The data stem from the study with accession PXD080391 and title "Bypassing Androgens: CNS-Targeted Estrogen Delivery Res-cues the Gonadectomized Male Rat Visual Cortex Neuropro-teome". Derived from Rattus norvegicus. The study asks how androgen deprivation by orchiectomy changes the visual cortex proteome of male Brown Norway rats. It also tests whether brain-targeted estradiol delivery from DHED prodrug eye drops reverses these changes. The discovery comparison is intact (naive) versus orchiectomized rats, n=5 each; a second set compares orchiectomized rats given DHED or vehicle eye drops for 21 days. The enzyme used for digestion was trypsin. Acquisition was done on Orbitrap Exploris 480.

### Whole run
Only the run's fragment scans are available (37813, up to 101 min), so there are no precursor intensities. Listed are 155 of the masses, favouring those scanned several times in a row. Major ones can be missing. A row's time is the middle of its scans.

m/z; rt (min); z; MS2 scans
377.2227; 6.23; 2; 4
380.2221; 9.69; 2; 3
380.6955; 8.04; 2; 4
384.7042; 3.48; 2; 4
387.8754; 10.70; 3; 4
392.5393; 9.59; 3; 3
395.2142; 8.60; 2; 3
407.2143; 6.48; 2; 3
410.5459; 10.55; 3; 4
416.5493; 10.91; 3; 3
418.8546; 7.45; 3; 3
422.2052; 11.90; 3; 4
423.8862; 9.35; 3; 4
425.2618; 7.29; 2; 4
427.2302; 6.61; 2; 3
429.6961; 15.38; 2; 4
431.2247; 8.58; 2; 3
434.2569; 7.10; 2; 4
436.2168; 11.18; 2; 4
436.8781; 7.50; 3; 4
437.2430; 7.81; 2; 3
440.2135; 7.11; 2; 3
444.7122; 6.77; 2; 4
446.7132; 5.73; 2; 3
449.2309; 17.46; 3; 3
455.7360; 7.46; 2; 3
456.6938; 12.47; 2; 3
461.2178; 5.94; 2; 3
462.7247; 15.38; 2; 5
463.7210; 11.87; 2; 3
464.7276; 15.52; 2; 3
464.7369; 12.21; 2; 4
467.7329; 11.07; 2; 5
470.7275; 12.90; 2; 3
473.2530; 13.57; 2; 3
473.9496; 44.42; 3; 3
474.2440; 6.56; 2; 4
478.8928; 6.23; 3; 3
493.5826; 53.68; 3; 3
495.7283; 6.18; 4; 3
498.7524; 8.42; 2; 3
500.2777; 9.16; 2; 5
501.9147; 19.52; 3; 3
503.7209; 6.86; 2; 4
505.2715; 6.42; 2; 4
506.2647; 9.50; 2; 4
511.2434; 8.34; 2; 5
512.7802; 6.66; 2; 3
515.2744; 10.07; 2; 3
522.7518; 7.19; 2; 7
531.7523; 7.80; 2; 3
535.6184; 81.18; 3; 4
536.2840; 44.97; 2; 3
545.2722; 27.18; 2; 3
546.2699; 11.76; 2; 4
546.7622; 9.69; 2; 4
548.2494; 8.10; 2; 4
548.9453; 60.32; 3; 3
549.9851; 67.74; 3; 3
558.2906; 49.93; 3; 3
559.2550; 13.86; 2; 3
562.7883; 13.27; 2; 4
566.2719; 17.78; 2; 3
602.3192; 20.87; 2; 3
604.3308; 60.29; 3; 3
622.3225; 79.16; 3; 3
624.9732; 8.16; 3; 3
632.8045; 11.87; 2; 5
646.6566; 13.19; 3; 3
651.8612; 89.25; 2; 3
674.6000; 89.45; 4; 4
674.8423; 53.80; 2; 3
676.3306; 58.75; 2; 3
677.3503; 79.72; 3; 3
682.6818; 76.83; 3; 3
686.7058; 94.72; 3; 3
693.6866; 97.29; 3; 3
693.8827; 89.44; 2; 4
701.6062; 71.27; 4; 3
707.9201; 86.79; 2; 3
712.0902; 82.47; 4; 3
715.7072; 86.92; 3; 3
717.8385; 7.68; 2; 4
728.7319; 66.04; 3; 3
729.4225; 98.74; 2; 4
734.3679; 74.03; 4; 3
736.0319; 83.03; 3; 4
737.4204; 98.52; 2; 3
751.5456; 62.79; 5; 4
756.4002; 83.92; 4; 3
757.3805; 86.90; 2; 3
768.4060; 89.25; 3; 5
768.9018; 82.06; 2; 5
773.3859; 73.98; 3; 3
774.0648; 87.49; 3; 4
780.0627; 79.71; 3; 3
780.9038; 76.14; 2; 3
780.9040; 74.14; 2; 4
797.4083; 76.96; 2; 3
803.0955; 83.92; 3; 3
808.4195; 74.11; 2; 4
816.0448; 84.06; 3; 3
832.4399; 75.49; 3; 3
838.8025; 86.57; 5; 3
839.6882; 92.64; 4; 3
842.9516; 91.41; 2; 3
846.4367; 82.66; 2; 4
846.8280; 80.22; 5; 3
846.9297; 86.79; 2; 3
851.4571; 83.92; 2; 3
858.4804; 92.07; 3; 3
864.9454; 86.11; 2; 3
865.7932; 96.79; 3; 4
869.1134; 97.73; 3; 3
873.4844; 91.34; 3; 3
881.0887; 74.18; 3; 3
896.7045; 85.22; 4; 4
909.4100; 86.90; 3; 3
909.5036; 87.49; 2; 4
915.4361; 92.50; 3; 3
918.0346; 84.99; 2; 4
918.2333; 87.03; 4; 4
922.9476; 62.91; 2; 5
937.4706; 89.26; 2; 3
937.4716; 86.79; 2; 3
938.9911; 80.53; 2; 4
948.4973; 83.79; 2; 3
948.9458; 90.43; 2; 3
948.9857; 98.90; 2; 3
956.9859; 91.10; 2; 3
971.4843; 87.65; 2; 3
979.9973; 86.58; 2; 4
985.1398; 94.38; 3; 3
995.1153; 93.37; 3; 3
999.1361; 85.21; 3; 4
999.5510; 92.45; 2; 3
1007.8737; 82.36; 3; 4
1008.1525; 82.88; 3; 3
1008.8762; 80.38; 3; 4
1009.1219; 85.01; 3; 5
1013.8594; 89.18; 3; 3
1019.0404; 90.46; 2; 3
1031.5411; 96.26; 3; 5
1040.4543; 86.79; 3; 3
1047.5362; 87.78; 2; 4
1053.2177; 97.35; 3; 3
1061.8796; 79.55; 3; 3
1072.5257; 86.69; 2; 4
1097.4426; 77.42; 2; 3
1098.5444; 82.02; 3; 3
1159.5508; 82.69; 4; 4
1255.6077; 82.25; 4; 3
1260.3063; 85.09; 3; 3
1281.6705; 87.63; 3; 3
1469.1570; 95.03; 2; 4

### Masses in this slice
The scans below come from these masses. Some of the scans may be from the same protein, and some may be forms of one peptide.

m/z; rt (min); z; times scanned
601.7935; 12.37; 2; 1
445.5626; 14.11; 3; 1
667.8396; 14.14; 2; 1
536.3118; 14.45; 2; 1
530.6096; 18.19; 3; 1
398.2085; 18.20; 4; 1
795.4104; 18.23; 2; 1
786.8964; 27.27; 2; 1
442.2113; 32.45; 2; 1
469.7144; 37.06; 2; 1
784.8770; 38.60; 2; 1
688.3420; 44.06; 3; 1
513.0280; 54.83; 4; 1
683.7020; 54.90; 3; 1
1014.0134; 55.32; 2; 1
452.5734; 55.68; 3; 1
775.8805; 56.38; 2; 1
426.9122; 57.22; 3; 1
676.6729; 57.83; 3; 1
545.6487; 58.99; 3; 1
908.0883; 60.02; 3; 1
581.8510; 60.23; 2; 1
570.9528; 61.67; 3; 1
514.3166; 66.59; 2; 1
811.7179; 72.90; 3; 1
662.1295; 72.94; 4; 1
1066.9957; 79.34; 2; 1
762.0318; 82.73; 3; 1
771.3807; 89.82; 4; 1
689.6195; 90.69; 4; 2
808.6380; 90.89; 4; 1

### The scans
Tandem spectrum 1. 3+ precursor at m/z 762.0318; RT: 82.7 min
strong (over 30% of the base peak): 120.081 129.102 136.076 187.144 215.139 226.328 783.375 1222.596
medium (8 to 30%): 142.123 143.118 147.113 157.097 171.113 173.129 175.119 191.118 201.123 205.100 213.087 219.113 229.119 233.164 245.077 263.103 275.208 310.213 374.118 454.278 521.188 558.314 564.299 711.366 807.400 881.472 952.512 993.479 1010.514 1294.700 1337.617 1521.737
Identified fragments: 147.113 y1, 275.208 y2, 564.299 y5, 711.366 y6, 881.472 y8, 1010.514 y9, 1222.596 y11, 1337.617 y12, 783.375 y14^2, 215.139 b2, 129.102 y1-H2O, 993.479 y9-NH3, 310.213 b3-H2O, 187.144 a2, 143.118 int(GL-CO), 171.113 int(GL), 201.123 int(EV-CO), 213.087 int(DP), 229.119 int(EV), 245.077 int(DE), 263.103 int(FD), 374.118 int(DEE), 521.188 int(FDEE), 120.081 imm(F)
Proposed peptide: LTIFDEEVDPDEGLFSSDKK
Chance of being right: 0.99
Runners-up: n/a
Protein: HCLS1-binding protein 3 (RGD1311331_predicted, A6HAL7)

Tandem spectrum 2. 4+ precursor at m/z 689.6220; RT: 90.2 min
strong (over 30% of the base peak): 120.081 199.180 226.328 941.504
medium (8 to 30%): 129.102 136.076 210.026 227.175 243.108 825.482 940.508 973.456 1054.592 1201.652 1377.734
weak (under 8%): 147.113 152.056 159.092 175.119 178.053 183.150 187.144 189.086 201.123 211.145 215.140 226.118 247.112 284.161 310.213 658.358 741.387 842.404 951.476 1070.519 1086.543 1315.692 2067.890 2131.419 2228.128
Identified fragments: 147.113 y1, 941.504 y8, 1054.592 y9, 1201.652 y10, 1315.692 y11, 658.358 y11^2, 2228.128 y19, 227.175 b2, 129.102 y1-H2O, 199.180 a2, 120.081 imm(F)
Proposed peptide: IISTLANKNDEIQNFIDTLNHTLK
Chance of being right: 0.90
Runners-up: n/a
Protein: Fibronectin type III and SPRY domain containing 1-like (Fsd1l, A0A0G2JZ60)

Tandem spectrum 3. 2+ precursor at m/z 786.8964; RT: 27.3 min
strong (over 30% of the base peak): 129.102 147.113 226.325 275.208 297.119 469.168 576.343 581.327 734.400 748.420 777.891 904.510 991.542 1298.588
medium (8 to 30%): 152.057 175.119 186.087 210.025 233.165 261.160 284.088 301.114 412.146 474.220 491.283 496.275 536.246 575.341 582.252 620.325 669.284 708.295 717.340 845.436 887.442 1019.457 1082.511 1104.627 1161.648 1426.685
Identified fragments: 147.113 y1, 275.208 y2, 491.283 y4, 620.325 y5, 748.420 y6, 904.510 y8, 991.542 y9, 496.275 y9^2, 1104.627 y10, 1161.648 y11, 581.327 y11^2, 297.119 b3, 412.146 b4, 469.168 b5, 582.252 b6, 669.284 b7, 1082.511 b11, 1298.588 b13, 1426.685 b14, 129.102 y1-H2O, 708.295 b8-H2O, 777.891 p-H2O^2, 186.087 int(GQ), 301.114 int(GQD), 474.220 int(KETD)
Proposed peptide: (-17.03)-QGQDGLSGVKETDKK
Chance of being right: 0.99
Runners-up: n/a
Protein: Endoplasmic reticulum resident protein 29 (Erp29, P52555)

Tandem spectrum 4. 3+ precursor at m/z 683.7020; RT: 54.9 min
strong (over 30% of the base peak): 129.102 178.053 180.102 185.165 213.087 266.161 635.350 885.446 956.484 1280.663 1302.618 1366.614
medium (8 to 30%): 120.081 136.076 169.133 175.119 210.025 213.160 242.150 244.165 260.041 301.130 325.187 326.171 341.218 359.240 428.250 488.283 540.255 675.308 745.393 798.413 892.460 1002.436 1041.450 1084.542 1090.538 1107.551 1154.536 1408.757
Identified fragments: 175.119 y1, 359.240 y3, 488.283 y4, 635.350 y5, 798.413 y6, 885.446 y7, 956.484 y8, 1084.542 y9, 1280.663 y11, 1408.757 y12, 213.160 b2, 341.218 b3, 185.165 a2, 242.150 int(LQ), 266.161 int(HK), 301.130 int(YH), 325.187 int(PVQ), 120.081 imm(F), 136.076 imm(Y)
Proposed peptide: VLQYHKPVQASYFEALR
Chance of being right: 0.99
Runners-up: n/a
Protein: Diphosphoinositol polyphosphate phosphohydrolase 1 (Nudt3, Q566C7)
Probably mixed in: IM(+15.99)NTFSVMPSPK, 2+, precursor 684.34. Ions: 244.165 y2, 428.250 y4, 745.393 y7, 892.460 y8, 1107.551 y10

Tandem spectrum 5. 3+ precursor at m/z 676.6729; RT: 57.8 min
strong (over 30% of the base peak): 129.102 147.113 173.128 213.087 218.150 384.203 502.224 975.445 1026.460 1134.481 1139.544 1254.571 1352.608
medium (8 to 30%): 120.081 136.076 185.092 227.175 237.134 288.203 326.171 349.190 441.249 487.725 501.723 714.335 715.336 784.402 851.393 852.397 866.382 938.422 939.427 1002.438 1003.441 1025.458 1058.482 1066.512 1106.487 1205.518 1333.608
Identified fragments: 938.422 y8, 1066.512 y9, 173.128 a2, 136.076 imm(Y)
Proposed peptide: SLSQNYGVLKN(+0.98)DEGIAYR
Chance of being right: 0.50
Runners-up: n/a
Protein: Peroxiredoxin-2 (Prdx2, P35704), if the peptide is right

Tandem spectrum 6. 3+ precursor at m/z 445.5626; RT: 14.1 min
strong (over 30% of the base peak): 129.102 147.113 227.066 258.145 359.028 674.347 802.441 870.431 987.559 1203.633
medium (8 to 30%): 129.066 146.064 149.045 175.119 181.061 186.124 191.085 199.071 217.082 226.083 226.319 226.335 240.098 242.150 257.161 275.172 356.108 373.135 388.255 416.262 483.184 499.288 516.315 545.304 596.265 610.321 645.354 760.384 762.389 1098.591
Identified fragments: 175.119 y1, 416.262 y3, 545.304 y4, 674.347 y5, 802.441 y6, 987.559 y8, 1203.633 y10, 1098.591 y9-H2O, 191.085 a2
Proposed peptide: MSEGKKEELQR
Chance of being right: 0.99
Runners-up: n/a
Protein: Endoplasmic reticulum resident protein 29 (Erp29, P52555)
Probably mixed in: QDEQLQK, 2+, precursor 444.72. Ions: 147.113 y1, 275.172 y2, 373.135 b3, 388.255 y3, 516.315 y4, 645.354 y5, 760.384 y6

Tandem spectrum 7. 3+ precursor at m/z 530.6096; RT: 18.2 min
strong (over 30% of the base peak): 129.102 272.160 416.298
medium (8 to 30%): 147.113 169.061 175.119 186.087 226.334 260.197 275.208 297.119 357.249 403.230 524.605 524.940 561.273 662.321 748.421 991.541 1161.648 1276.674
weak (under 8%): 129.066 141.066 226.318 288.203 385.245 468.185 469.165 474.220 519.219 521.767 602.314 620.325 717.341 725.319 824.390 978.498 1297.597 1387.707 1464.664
Against scan 3, this peptide measures about 17.03 Da heavier. Shared peaks include that scan's y1, y2, y5, y6, y9 and y11.
Identified fragments: 147.113 y1, 275.208 y2, 620.325 y5, 748.421 y6, 991.541 y9, 1161.648 y11, 1276.674 y12, 186.087 b2, 129.102 y1-H2O, 602.314 y5-H2O, 1387.707 y13-NH3, 169.061 b2-NH3, 297.119 b3-NH3, 468.185 b5-H2O, 469.165 b5-NH3, 725.319 b8-H2O, 824.390 b9-H2O, 1297.597 b13-H2O, 524.605 p-H2O^3, 474.220 int(KETD), 524.940 p-H2O^3 isotope
Proposed peptide: QGQDGLSGVKETDKK
Chance of being right: 0.99
Runners-up: n/a
Protein: Endoplasmic reticulum resident protein 29 (Erp29, P52555)
Probably mixed in: QDDLGKGGNEESTKTGNAGSR, 4+, precursor 531.00. Ions: 175.119 y1, 561.273 y6, 662.321 y7, 978.498 y10, 1464.664 y15

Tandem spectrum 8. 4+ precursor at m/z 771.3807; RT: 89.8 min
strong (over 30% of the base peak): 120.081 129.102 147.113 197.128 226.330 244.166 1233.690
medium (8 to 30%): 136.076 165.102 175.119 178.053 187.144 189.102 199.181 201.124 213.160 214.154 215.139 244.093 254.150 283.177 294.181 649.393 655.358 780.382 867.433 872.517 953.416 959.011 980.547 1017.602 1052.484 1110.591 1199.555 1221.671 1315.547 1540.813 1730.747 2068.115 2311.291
Identified fragments: 147.113 y1, 649.393 y5, 1221.671 y10, 129.102 y1-H2O, 1730.747 b14-H2O, 214.154 a2, 120.081 imm(F), 136.076 imm(Y)
Proposed peptide: QLENLEQQKYDDEDISEDIKFLLEK
Chance of being right: 0.60
Runners-up: n/a
Protein: V-type proton ATPase subunit H (Atp6v1h, A0A0G2K9J2), if the peptide is right

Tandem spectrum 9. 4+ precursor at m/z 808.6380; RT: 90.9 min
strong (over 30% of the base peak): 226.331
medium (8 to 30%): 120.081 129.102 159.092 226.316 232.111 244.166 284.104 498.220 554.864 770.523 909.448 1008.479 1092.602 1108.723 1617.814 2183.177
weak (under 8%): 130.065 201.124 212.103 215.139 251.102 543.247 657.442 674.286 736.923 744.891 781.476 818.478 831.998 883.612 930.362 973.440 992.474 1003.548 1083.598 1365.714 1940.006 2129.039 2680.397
Identified fragments: 543.247 y4, 674.286 y5, 973.440 y8, 251.102 a2
Proposed peptide: DYEAGAGDKEKPVC(+57.02)TNPLSILEAVMAHC(+57.02)R
Chance of being right: 0.60
Runners-up: n/a
Protein: Cortactin-binding protein 2 (Cttnbp2, Q2IBD4), if the peptide is right

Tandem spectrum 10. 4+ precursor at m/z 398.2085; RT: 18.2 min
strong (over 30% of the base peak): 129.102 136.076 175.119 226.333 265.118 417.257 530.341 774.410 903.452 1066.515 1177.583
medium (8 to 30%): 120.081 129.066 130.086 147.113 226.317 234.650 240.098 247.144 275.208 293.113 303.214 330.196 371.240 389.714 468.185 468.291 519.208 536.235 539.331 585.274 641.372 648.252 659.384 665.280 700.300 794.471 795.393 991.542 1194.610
Same neutral mass as scan 7, in a different charge state and at about the same time. Recurring here: scan 7's y1, y2 and y9.
Identified fragments: 147.113 y1, 275.208 y2, 991.542 y9, 129.102 y1-H2O, 130.086 y1-NH3, 468.185 b5-H2O
Proposed peptide: QGQDGLSGVKETDKK
Chance of being right: 0.60
Runners-up: n/a
Protein: Endoplasmic reticulum resident protein 29 (Erp29, P52555), if the peptide is right
Probably mixed in: KYEDEINKR, 3+, precursor 398.88. Ions: 175.119 y1, 303.214 y2, 417.257 y3, 530.341 y4, 536.235 b4, 659.384 y5, 665.280 b5, 774.410 y6, 903.452 y7, 1066.515 y8

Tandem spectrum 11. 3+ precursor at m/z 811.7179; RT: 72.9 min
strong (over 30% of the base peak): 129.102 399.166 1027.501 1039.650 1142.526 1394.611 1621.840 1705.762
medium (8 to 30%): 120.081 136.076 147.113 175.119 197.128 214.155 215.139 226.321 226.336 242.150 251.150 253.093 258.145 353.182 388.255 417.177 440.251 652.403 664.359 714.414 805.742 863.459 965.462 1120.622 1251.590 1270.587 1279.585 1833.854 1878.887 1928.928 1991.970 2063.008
Identified fragments: 175.119 y1, 863.459 y8, 1270.587 y11, 965.462 y17-H2O^2, 120.081 imm(F), 136.076 imm(Y)
Proposed peptide: LGESVQDLSSFDEYSSELKSGR
Chance of being right: 0.60
Runners-up: n/a
Protein: V-type proton ATPase subunit H (Atp6v1h, A0A0G2K9J2), if the peptide is right

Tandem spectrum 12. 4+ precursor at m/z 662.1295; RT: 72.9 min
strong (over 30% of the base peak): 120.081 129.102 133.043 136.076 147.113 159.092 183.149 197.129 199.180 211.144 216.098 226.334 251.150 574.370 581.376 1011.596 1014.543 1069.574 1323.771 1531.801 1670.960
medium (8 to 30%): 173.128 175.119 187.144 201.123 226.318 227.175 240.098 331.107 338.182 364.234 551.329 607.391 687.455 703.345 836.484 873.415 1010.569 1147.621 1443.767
Identified fragments: 175.119 y1, 581.376 y5, 1010.569 y9, 1147.621 y10, 1670.960 y15, 251.150 b2, 364.234 b3, 574.370 b5, 687.455 b6, 133.043 imm(C(cam))
Proposed peptide: HLLPLIQC(+57.02)PTLIVHGEKDPLVPR
Chance of being right: 0.90
Runners-up: n/a
Protein: Biphenyl hydrolase like (Bphl, F7FBS0)

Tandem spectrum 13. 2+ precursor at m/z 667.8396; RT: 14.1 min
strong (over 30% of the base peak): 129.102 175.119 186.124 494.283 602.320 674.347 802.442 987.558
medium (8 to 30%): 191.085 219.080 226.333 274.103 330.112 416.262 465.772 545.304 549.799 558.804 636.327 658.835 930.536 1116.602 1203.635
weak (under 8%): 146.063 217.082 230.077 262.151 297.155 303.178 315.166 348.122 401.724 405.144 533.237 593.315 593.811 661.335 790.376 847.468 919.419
Same neutral mass as scan 6, at another charge and at about the same time. Recurring here: scan 6's y1, y3, y4, y5, y6, y8 and y10.
Identified fragments: 175.119 y1, 303.178 y2, 416.262 y3, 545.304 y4, 674.347 y5, 802.442 y6, 401.724 y6^2, 930.536 y7, 465.772 y7^2, 987.558 y8, 494.283 y8^2, 1116.602 y9, 558.804 y9^2, 1203.635 y10, 602.320 y10^2, 219.080 b2, 348.122 b3, 405.144 b4, 533.237 b5, 661.335 b6, 790.376 b7, 919.419 b8, 549.799 y9-H2O^2, 593.315 y10-H2O^2, 593.811 y10-NH3^2, 330.112 b3-H2O, 191.085 a2, 658.835 p-H2O^2, 186.124 int(GK), 217.082 int(SE), 274.103 int(SEG), 297.155 int(EGK-H2O), 315.166 int(EGK)
Proposed peptide: MSEGKKEELQR
Chance of being right: 0.99
Runners-up: n/a
Protein: Endoplasmic reticulum resident protein 29 (Erp29, P52555)

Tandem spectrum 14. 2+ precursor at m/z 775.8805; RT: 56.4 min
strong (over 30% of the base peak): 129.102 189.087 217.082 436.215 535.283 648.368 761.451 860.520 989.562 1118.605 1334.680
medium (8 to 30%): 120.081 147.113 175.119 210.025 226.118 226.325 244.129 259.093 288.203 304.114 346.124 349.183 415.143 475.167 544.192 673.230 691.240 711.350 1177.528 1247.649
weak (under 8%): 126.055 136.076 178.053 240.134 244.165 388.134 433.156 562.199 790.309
Identified fragments: 175.119 y1, 349.183 y3, 436.215 y4, 535.283 y5, 648.368 y6, 761.451 y7, 860.520 y8, 989.562 y9, 1118.605 y10, 1247.649 y11, 1334.680 y12, 217.082 b2, 304.114 b3, 433.156 b4, 562.199 b5, 691.240 b6, 790.309 b7, 415.143 b4-H2O, 544.192 b5-H2O, 673.230 b6-H2O, 189.087 a2, 259.093 int(EE), 346.124 int(ESE), 388.134 int(EEE), 475.167 int(ESEE)
Proposed peptide: SESEEEVLLVSSSR
Chance of being right: 0.99
Runners-up: n/a
Protein: Diphosphoinositol polyphosphate phosphohydrolase 1 (Nudt3, Q566C7)

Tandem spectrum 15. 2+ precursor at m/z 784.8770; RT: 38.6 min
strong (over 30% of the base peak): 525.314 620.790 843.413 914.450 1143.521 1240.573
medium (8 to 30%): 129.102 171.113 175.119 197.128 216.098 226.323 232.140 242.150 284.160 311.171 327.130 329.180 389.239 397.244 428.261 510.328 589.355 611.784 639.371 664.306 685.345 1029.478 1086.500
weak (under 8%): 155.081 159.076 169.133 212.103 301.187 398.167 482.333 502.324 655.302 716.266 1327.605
Identified fragments: 175.119 y1, 232.140 y2, 428.261 y4, 525.314 y5, 685.345 y6, 843.413 y8, 914.450 y9, 1029.478 y10, 1086.500 y11, 1143.521 y12, 1240.573 y13, 620.790 y13^2, 1327.605 y14, 664.306 y14^2, 171.113 b2, 242.150 b3, 329.180 b4, 655.302 b8, 611.784 y13-H2O^2, 311.171 b4-H2O, 301.187 a4, 155.081 int(PG), 159.076 int(AS), 169.133 int(PV-CO), 197.128 int(PV), 212.103 int(PGG), 216.098 int(GAS), 327.130 int(PGGD), 398.167 int(PGGDA)
Proposed peptide: LGASPGGDAGTC(+57.02)PPVGR
Chance of being right: 0.99
Runners-up: n/a
Protein: Cortactin-binding protein 2 (Cttnbp2, Q2IBD4)

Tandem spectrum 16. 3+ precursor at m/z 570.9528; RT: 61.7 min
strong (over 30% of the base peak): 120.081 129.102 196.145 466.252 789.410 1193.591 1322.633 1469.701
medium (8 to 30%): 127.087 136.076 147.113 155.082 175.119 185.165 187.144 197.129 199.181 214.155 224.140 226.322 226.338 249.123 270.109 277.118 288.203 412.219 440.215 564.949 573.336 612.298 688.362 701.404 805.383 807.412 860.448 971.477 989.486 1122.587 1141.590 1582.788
Identified fragments: 175.119 y1, 288.203 y2, 701.404 y5, 466.252 y7^2, 1193.591 y9, 1322.633 y10, 1469.701 y11, 1582.788 y12, 224.140 b2-H2O, 214.155 a2, 564.949 p-H2O^3, 249.123 int(FE-CO), 277.118 int(FE), 120.081 imm(F)
Proposed peptide: QLFEFDTEREQLR
Chance of being right: 0.99
Runners-up: n/a
Protein: Cortactin-binding protein 2 (Cttnbp2, Q2IBD4)

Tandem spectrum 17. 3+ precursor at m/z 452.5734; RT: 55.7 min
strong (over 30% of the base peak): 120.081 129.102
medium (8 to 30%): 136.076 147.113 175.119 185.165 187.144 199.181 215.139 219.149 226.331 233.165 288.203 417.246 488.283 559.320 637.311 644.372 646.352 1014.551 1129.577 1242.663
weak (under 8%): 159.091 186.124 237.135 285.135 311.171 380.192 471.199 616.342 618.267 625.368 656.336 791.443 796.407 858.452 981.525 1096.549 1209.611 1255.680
Identified fragments: 147.113 y1, 625.368 y5, 285.135 b2, 471.199 b4, 618.267 b5, 1209.611 b10, 129.102 y1-H2O, 380.192 int(LEH), 120.081 imm(F)
Proposed peptide: FHADFLLEHVK
Chance of being right: 0.99
Runners-up: n/a
Protein: Biphenyl hydrolase like (Bphl, F7FBS0)

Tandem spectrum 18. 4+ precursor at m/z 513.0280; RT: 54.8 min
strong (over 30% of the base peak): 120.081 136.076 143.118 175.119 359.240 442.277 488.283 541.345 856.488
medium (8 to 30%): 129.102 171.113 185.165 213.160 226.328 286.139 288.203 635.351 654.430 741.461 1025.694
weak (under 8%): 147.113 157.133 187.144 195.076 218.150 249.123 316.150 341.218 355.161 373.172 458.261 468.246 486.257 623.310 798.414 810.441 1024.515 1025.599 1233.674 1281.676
Same neutral mass as scan 4, in a different charge state and at about the same time. The peaks in common include that scan's b2, b3, y1, y3, y4, y5 and y6.
Identified fragments: 175.119 y1, 288.203 y2, 359.240 y3, 488.283 y4, 635.351 y5, 798.414 y6, 213.160 b2, 341.218 b3, 1233.674 b11-H2O, 185.165 a2, 120.081 imm(F), 136.076 imm(Y)
Proposed peptide: VLQYHKPVQASYFEALR
Chance of being right: 0.99
Runners-up: n/a
Protein: Diphosphoinositol polyphosphate phosphohydrolase 1 (Nudt3, Q566C7)
Probably mixed in: AVDSLVPIGR, 2+, precursor 513.80. Ions: 171.113 b2, 286.139 b3, 373.172 b4, 442.277 y4, 486.257 b5, 541.345 y5, 654.430 y6, 741.461 y7, 856.488 y8

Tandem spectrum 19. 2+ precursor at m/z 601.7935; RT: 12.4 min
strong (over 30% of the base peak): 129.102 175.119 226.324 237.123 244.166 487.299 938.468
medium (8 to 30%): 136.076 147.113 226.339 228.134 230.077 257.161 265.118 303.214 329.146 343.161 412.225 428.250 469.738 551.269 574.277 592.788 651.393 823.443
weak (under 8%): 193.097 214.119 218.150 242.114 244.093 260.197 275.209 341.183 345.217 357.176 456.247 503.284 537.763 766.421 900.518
Identified fragments: 175.119 y1, 303.214 y2, 651.393 y5, 766.421 y6, 823.443 y7, 412.225 y7^2, 938.468 y8, 469.738 y8^2, 551.269 y9^2, 265.118 b2, 237.123 a2, 592.788 p-H2O^2, 230.077 int(GDG), 136.076 imm(Y)
Proposed peptide: TYDGDGYKKR
Chance of being right: 0.99
Runners-up: n/a
Protein: Diphosphoinositol polyphosphate phosphohydrolase 1 (Nudt3, Q566C7)

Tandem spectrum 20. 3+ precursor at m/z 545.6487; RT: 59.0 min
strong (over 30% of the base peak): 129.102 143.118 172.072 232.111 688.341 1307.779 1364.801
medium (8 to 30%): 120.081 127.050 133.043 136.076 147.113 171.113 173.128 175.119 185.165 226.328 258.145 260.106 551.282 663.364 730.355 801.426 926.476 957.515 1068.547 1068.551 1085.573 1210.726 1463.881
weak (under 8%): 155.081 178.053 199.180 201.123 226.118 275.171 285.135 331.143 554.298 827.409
Identified fragments: 175.119 y1, 1210.726 y11, 1307.779 y12, 1364.801 y13, 1463.881 y14, 172.072 b2
Proposed peptide: GNVGPSALLIRPGIDR
Chance of being right: 0.90
Runners-up: n/a
Protein: Cortactin-binding protein 2 (Cttnbp2, Q2IBD4)
Probably mixed in: AVC(+57.02)VLKGDGPVQGVIHFEQK, 4+, precursor 546.04. Ions: 147.113 y1, 171.113 b2, 275.171 y2, 331.143 b3, 551.282 y4, 688.341 y5, 801.426 y6, 957.515 y8, 1085.573 y9

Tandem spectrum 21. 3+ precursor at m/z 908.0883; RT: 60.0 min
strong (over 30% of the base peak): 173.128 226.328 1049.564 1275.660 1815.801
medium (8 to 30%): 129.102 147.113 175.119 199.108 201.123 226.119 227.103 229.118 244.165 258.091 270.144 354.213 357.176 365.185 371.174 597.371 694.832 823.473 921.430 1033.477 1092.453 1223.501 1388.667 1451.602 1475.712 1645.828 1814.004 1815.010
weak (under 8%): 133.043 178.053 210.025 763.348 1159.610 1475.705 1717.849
Identified fragments: 147.113 y1, 244.165 y2, 597.371 y5, 823.473 y7, 1049.564 y9, 1275.660 y11, 1645.828 y14, 201.123 b2, 129.102 y1-H2O, 270.144 b3-H2O, 357.176 b4-H2O, 173.128 a2, 354.213 int(PQK), 371.174 int(PC(+57.02)L), 133.043 imm(C(cam))
Proposed peptide: SLSSLC(+57.02)DGPC(+57.02)PC(+57.02)LPEPEPEPQKPK
Chance of being right: 0.90
Runners-up: n/a
Protein: Testican-1 (Spock1, A0A8I6A6U2)

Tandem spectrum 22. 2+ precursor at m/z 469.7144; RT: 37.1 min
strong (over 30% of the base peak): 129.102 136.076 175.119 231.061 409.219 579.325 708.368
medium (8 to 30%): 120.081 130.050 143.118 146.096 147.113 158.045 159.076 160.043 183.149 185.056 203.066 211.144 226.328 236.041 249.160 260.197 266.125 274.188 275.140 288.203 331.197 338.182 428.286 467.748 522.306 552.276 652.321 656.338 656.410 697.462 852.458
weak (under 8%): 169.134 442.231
Identified fragments: 175.119 y1, 338.182 y2, 409.219 y3, 522.306 y4, 579.325 y5, 708.368 y6, 231.061 b2, 203.066 a2, 136.076 imm(Y)
Proposed peptide: N(+0.98)DEGIAYR
Chance of being right: 0.98
Runners-up: n/a
Protein: Peroxiredoxin-2 (Prdx2, P35704)

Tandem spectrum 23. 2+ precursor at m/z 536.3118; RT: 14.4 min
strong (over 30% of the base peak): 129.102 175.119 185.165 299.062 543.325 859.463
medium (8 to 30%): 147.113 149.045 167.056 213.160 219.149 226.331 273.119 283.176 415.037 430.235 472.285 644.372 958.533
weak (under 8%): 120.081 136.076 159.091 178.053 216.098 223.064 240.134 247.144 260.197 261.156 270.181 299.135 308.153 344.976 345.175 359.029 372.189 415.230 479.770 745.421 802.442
Identified fragments: 147.113 y1, 261.156 y3, 543.325 y6, 644.372 y7, 745.421 y8, 802.442 y9, 859.463 y10, 430.235 y10^2, 958.533 y11, 479.770 y11^2, 213.160 b2, 270.181 b3, 129.102 y1-H2O, 185.165 a2, 216.098 int(GGT), 283.176 int(PGK)
Proposed peptide: LVGGTTPGKGGK
Chance of being right: 0.99
Runners-up: n/a
Protein: Succinate--CoA ligase [ADP/GDP-forming] subunit alpha, mitochondrial (Suclg1, P13086)

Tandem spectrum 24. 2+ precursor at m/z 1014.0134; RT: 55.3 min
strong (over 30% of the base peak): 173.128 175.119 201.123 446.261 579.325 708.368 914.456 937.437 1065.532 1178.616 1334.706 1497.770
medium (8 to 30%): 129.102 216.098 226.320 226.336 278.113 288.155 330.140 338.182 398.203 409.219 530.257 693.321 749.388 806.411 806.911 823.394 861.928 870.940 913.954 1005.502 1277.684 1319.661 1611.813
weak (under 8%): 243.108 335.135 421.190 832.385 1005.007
Compared with scan 22, the neutral mass is about 1088.60 Da heavier. Recurring here: that scan's y1, y2, y3, y5 and y6. Shifted by that mass: scan 22's b2 to 1319.661 (b12 here).
Identified fragments: 175.119 y1, 338.182 y2, 409.219 y3, 579.325 y5, 708.368 y6, 823.394 y7, 937.437 y8, 1065.532 y9, 1178.616 y10, 1277.684 y11, 1334.706 y12, 1497.770 y13, 749.388 y13^2, 1611.813 y14, 806.411 y14^2, 913.954 y16^2, 201.123 b2, 288.155 b3, 530.257 b5, 693.321 b6, 1319.661 b12, 861.928 y15-NH3^2, 398.203 b4-H2O, 832.385 b8-NH3, 173.128 a2, 1005.007 p-H2O^2, 1005.502 p-NH3^2, 216.098 int(SQ), 243.108 int(QN), 278.113 int(NY), 330.140 int(SQN), 335.135 int(NYG), 806.911 y14^2 isotope, 914.456 y16^2 isotope
Proposed peptide: SLSQNYGVLKNDEGIAYR
Chance of being right: 0.99
Runners-up: n/a
Protein: Peroxiredoxin-2 (Prdx2, P35704)

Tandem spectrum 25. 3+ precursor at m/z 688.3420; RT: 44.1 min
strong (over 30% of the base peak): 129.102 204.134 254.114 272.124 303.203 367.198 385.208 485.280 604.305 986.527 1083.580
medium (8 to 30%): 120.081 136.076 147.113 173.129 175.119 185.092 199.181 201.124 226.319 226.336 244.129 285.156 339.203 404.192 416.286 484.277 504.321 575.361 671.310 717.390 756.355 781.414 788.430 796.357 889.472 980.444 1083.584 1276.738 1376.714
Identified fragments: 175.119 y1, 604.305 y6, 717.390 y7, 788.430 y8, 889.472 y9, 986.527 y10, 1083.580 y11, 796.357 b8, 980.444 b10, 254.114 int(PSS-H2O), 272.124 int(PSS), 367.198 int(PPTA), 385.208 int(LPSS)
Proposed peptide: QASHSDLGPSPPTALPSSASR
Chance of being right: 0.90
Runners-up: n/a
Protein: Cortactin-binding protein 2 (Cttnbp2, Q2IBD4)

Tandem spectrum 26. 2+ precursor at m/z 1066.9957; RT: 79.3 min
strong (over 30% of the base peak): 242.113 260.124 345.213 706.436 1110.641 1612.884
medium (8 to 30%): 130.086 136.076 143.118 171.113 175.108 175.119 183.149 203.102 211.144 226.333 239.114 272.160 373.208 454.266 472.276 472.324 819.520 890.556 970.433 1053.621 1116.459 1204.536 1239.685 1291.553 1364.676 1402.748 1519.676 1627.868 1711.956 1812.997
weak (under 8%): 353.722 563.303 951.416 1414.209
Identified fragments: 563.303 y5, 970.433 y8, 1204.536 y10, 1519.676 y13, 171.113 b2, 130.086 y1-NH3, 143.118 a2, 272.160 a3, 136.076 imm(Y)
Proposed peptide: LGESVQDLSSFDEYSSELK
Chance of being right: 0.90
Runners-up: n/a
Protein: V-type proton ATPase subunit H (Atp6v1h, A0A0G2K9J2)
Probably mixed in: TTGIVM(+15.99)DSGDGVTHTVPIYEGYALPHAILR, 3+, precursor 1067.21. Ions: 175.119 y1, 203.102 b2, 260.124 b3, 373.208 b4, 472.276 b5, 472.324 y4, 706.436 y6, 819.520 y7, 890.556 y8, 1053.621 y9, 1110.641 y10, 1239.685 y11, 1402.748 y12, 1612.884 y14, 1711.956 y15, 1812.997 y16

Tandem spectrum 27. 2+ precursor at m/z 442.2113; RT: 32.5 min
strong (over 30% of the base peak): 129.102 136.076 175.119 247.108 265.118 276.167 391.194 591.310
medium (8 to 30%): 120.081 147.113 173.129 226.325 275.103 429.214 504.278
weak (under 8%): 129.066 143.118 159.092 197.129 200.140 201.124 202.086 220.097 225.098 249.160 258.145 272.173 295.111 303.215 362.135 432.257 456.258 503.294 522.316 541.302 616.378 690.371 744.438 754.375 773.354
Identified fragments: 175.119 y1, 276.167 y2, 391.194 y3, 504.278 y4, 591.310 y5, 754.375 y6, 275.103 b2-H2O, 362.135 b3-H2O, 265.118 a2, 173.129 int(SL-CO), 201.124 int(SL), 136.076 imm(Y)
Proposed peptide: EYSLDTR
Chance of being right: 0.99
Runners-up: n/a
Protein: Superkiller complex protein 8 (Skic8, Q4V7A0)

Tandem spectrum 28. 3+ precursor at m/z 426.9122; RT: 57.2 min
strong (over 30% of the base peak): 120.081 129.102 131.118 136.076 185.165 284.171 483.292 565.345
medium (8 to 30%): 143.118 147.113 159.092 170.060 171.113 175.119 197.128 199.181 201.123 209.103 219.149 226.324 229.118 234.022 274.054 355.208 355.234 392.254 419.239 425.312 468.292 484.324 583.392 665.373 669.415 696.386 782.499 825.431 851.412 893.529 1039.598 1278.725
Identified fragments: 147.113 y1, 284.171 y2, 355.208 y3, 468.292 y4, 565.345 y5, 696.386 y6, 825.431 y7, 355.234 b3, 129.102 y1-H2O, 1278.725 p, 419.239 int(PLAH)
Proposed peptide: LQLVEMPLAHK
Chance of being right: 0.99
Runners-up: n/a
Protein: Serpin H1 (Serpinh1, P29457)

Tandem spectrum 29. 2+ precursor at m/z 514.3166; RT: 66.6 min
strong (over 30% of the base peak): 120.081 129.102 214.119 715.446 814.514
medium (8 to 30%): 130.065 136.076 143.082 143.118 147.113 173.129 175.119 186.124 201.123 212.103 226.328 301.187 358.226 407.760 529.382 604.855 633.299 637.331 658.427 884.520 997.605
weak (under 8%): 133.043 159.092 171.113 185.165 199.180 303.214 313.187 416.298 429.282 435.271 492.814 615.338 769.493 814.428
Identified fragments: 147.113 y1, 301.187 y3, 429.282 y4, 658.427 y6, 186.124 b2, 129.102 y1-H2O
Proposed peptide: KGPSTKKPGK
Chance of being right: 0.90
Runners-up: n/a
Protein: Tyrosine-protein kinase BAZ1B (Baz1b, A6J0E2)

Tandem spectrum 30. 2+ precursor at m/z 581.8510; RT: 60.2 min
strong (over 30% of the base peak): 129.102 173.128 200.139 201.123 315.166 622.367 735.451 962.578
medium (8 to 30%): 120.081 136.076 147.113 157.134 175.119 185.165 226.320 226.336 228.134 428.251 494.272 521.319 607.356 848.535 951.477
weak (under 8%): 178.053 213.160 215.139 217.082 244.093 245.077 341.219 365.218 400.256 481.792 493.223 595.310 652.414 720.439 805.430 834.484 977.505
Identified fragments: 147.113 y1, 521.319 y4, 622.367 y5, 735.451 y6, 848.535 y7, 962.578 y8, 481.792 y8^2, 201.123 b2, 315.166 b3, 428.251 b4, 129.102 y1-H2O, 173.128 a2, 400.256 a4, 200.139 int(LN-CO), 215.139 int(LT), 228.134 int(LN), 341.219 int(LNI), 120.081 imm(F)
Proposed peptide: SLNILTAFRK
Chance of being right: 0.99
Runners-up: n/a
Protein: Endoplasmic reticulum resident protein 29 (Erp29, P52555)

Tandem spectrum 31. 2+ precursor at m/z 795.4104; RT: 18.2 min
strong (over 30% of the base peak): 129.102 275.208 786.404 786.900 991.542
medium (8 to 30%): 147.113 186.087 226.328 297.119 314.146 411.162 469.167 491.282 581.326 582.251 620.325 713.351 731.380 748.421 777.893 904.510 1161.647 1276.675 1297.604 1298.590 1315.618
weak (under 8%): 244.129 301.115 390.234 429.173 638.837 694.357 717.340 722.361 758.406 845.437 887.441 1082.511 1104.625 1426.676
Same neutral mass as scan 7, at another charge and at about the same time. Recurring here: scan 7's b2, y1, y2, y5, y6, y9, y11 and y12.
Identified fragments: 147.113 y1, 275.208 y2, 390.234 y3, 491.282 y4, 620.325 y5, 748.421 y6, 904.510 y8, 991.542 y9, 1104.625 y10, 1161.647 y11, 581.326 y11^2, 1276.675 y12, 638.837 y12^2, 731.380 y14^2, 186.087 b2, 314.146 b3, 429.173 b4, 1315.618 b13, 722.361 b14^2, 129.102 y1-H2O, 694.357 y13-NH3^2, 297.119 b3-NH3, 411.162 b4-H2O, 469.167 b5-NH3, 582.251 b6-NH3, 1082.511 b11-NH3, 1297.604 b13-H2O, 1298.590 b13-NH3, 1426.676 b14-NH3, 713.351 b14-H2O^2, 786.404 p-H2O^2, 786.900 p-NH3^2, 244.129 int(DK), 301.115 int(GQD)
Proposed peptide: QGQDGLSGVKETDKK
Chance of being right: 0.99
Runners-up: n/a
Protein: Endoplasmic reticulum resident protein 29 (Erp29, P52555)

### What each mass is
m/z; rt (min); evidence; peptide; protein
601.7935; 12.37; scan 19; TYDGDGYKKR; Nudt3
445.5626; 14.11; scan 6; MSEGKKEELQR; Erp29
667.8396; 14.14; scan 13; MSEGKKEELQR; Erp29
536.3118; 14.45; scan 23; LVGGTTPGKGGK; Suclg1
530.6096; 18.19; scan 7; QGQDGLSGVKETDKK; Erp29
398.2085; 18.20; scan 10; QGQDGLSGVKETDKK (uncertain); Erp29, if the peptide is right
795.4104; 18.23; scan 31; QGQDGLSGVKETDKK; Erp29
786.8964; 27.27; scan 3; (-17.03)-QGQDGLSGVKETDKK; Erp29
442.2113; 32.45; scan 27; EYSLDTR; Skic8
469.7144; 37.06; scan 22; N(+0.98)DEGIAYR; Prdx2
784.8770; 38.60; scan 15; LGASPGGDAGTC(+57.02)PPVGR; Cttnbp2
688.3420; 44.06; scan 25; QASHSDLGPSPPTALPSSASR; Cttnbp2
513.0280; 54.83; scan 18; VLQYHKPVQASYFEALR; Nudt3
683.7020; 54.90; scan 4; VLQYHKPVQASYFEALR; Nudt3
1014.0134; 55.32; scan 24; SLSQNYGVLKNDEGIAYR; Prdx2
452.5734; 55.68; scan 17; FHADFLLEHVK; Bphl
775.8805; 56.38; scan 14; SESEEEVLLVSSSR; Nudt3
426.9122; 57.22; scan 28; LQLVEMPLAHK; Serpinh1
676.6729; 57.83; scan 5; SLSQNYGVLKN(+0.98)DEGIAYR (uncertain); Prdx2, if the peptide is right
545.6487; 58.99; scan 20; GNVGPSALLIRPGIDR; Cttnbp2
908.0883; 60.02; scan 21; SLSSLC(+57.02)DGPC(+57.02)PC(+57.02)LPEPEPEPQKPK; Spock1
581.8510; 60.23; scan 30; SLNILTAFRK; Erp29
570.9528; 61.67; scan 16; QLFEFDTEREQLR; Cttnbp2
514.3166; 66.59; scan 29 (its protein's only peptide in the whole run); KGPSTKKPGK; Baz1b (rests on one peptide)
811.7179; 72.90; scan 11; LGESVQDLSSFDEYSSELKSGR (uncertain); Atp6v1h, if the peptide is right
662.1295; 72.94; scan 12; HLLPLIQC(+57.02)PTLIVHGEKDPLVPR; Bphl
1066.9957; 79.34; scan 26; LGESVQDLSSFDEYSSELK; Atp6v1h
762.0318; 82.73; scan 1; LTIFDEEVDPDEGLFSSDKK; HCLS1-binding protein 3 (A6HAL7)
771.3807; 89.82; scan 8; QLENLEQQKYDDEDISEDIKFLLEK (uncertain); Atp6v1h, if the peptide is right
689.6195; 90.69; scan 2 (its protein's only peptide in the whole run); IISTLANKNDEIQNFIDTLNHTLK; Fsd1l (rests on one peptide)
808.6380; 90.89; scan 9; DYEAGAGDKEKPVC(+57.02)TNPLSILEAVMAHC(+57.02)R (uncertain); Cttnbp2, if the peptide is right

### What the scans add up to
- Scans 3, 6, 7, 13, 30 and 31: 3 peptides of Endoplasmic reticulum resident protein 29 (Erp29, P52555). These scans cover residues 183-197 and 232-252 of its 260 residues. Scan 10 may belong here too.
- Scans 4, 14, 18 and 19: 3 peptides of Diphosphoinositol polyphosphate phosphohydrolase 1 (Nudt3, Q566C7). These scans cover residues 11-20, 28-41 and 128-144 of its 168 residues.
- Scans 12 and 17: 2 peptides of Biphenyl hydrolase like (Bphl, F7FBS0). These scans cover residues 227-260 of its 302 residues.
- Scans 15, 16, 20 and 25: 4 peptides of Cortactin-binding protein 2 (Cttnbp2, Q2IBD4). These scans cover residues 229-241, 342-378 and 507-523 of its 1649 residues. Scan 9 may belong here too.
- Scans 22 and 24: 2 peptides of Peroxiredoxin-2 (Prdx2, P35704). These scans cover residues 110-127 of its 198 residues. Scan 5 may belong here too.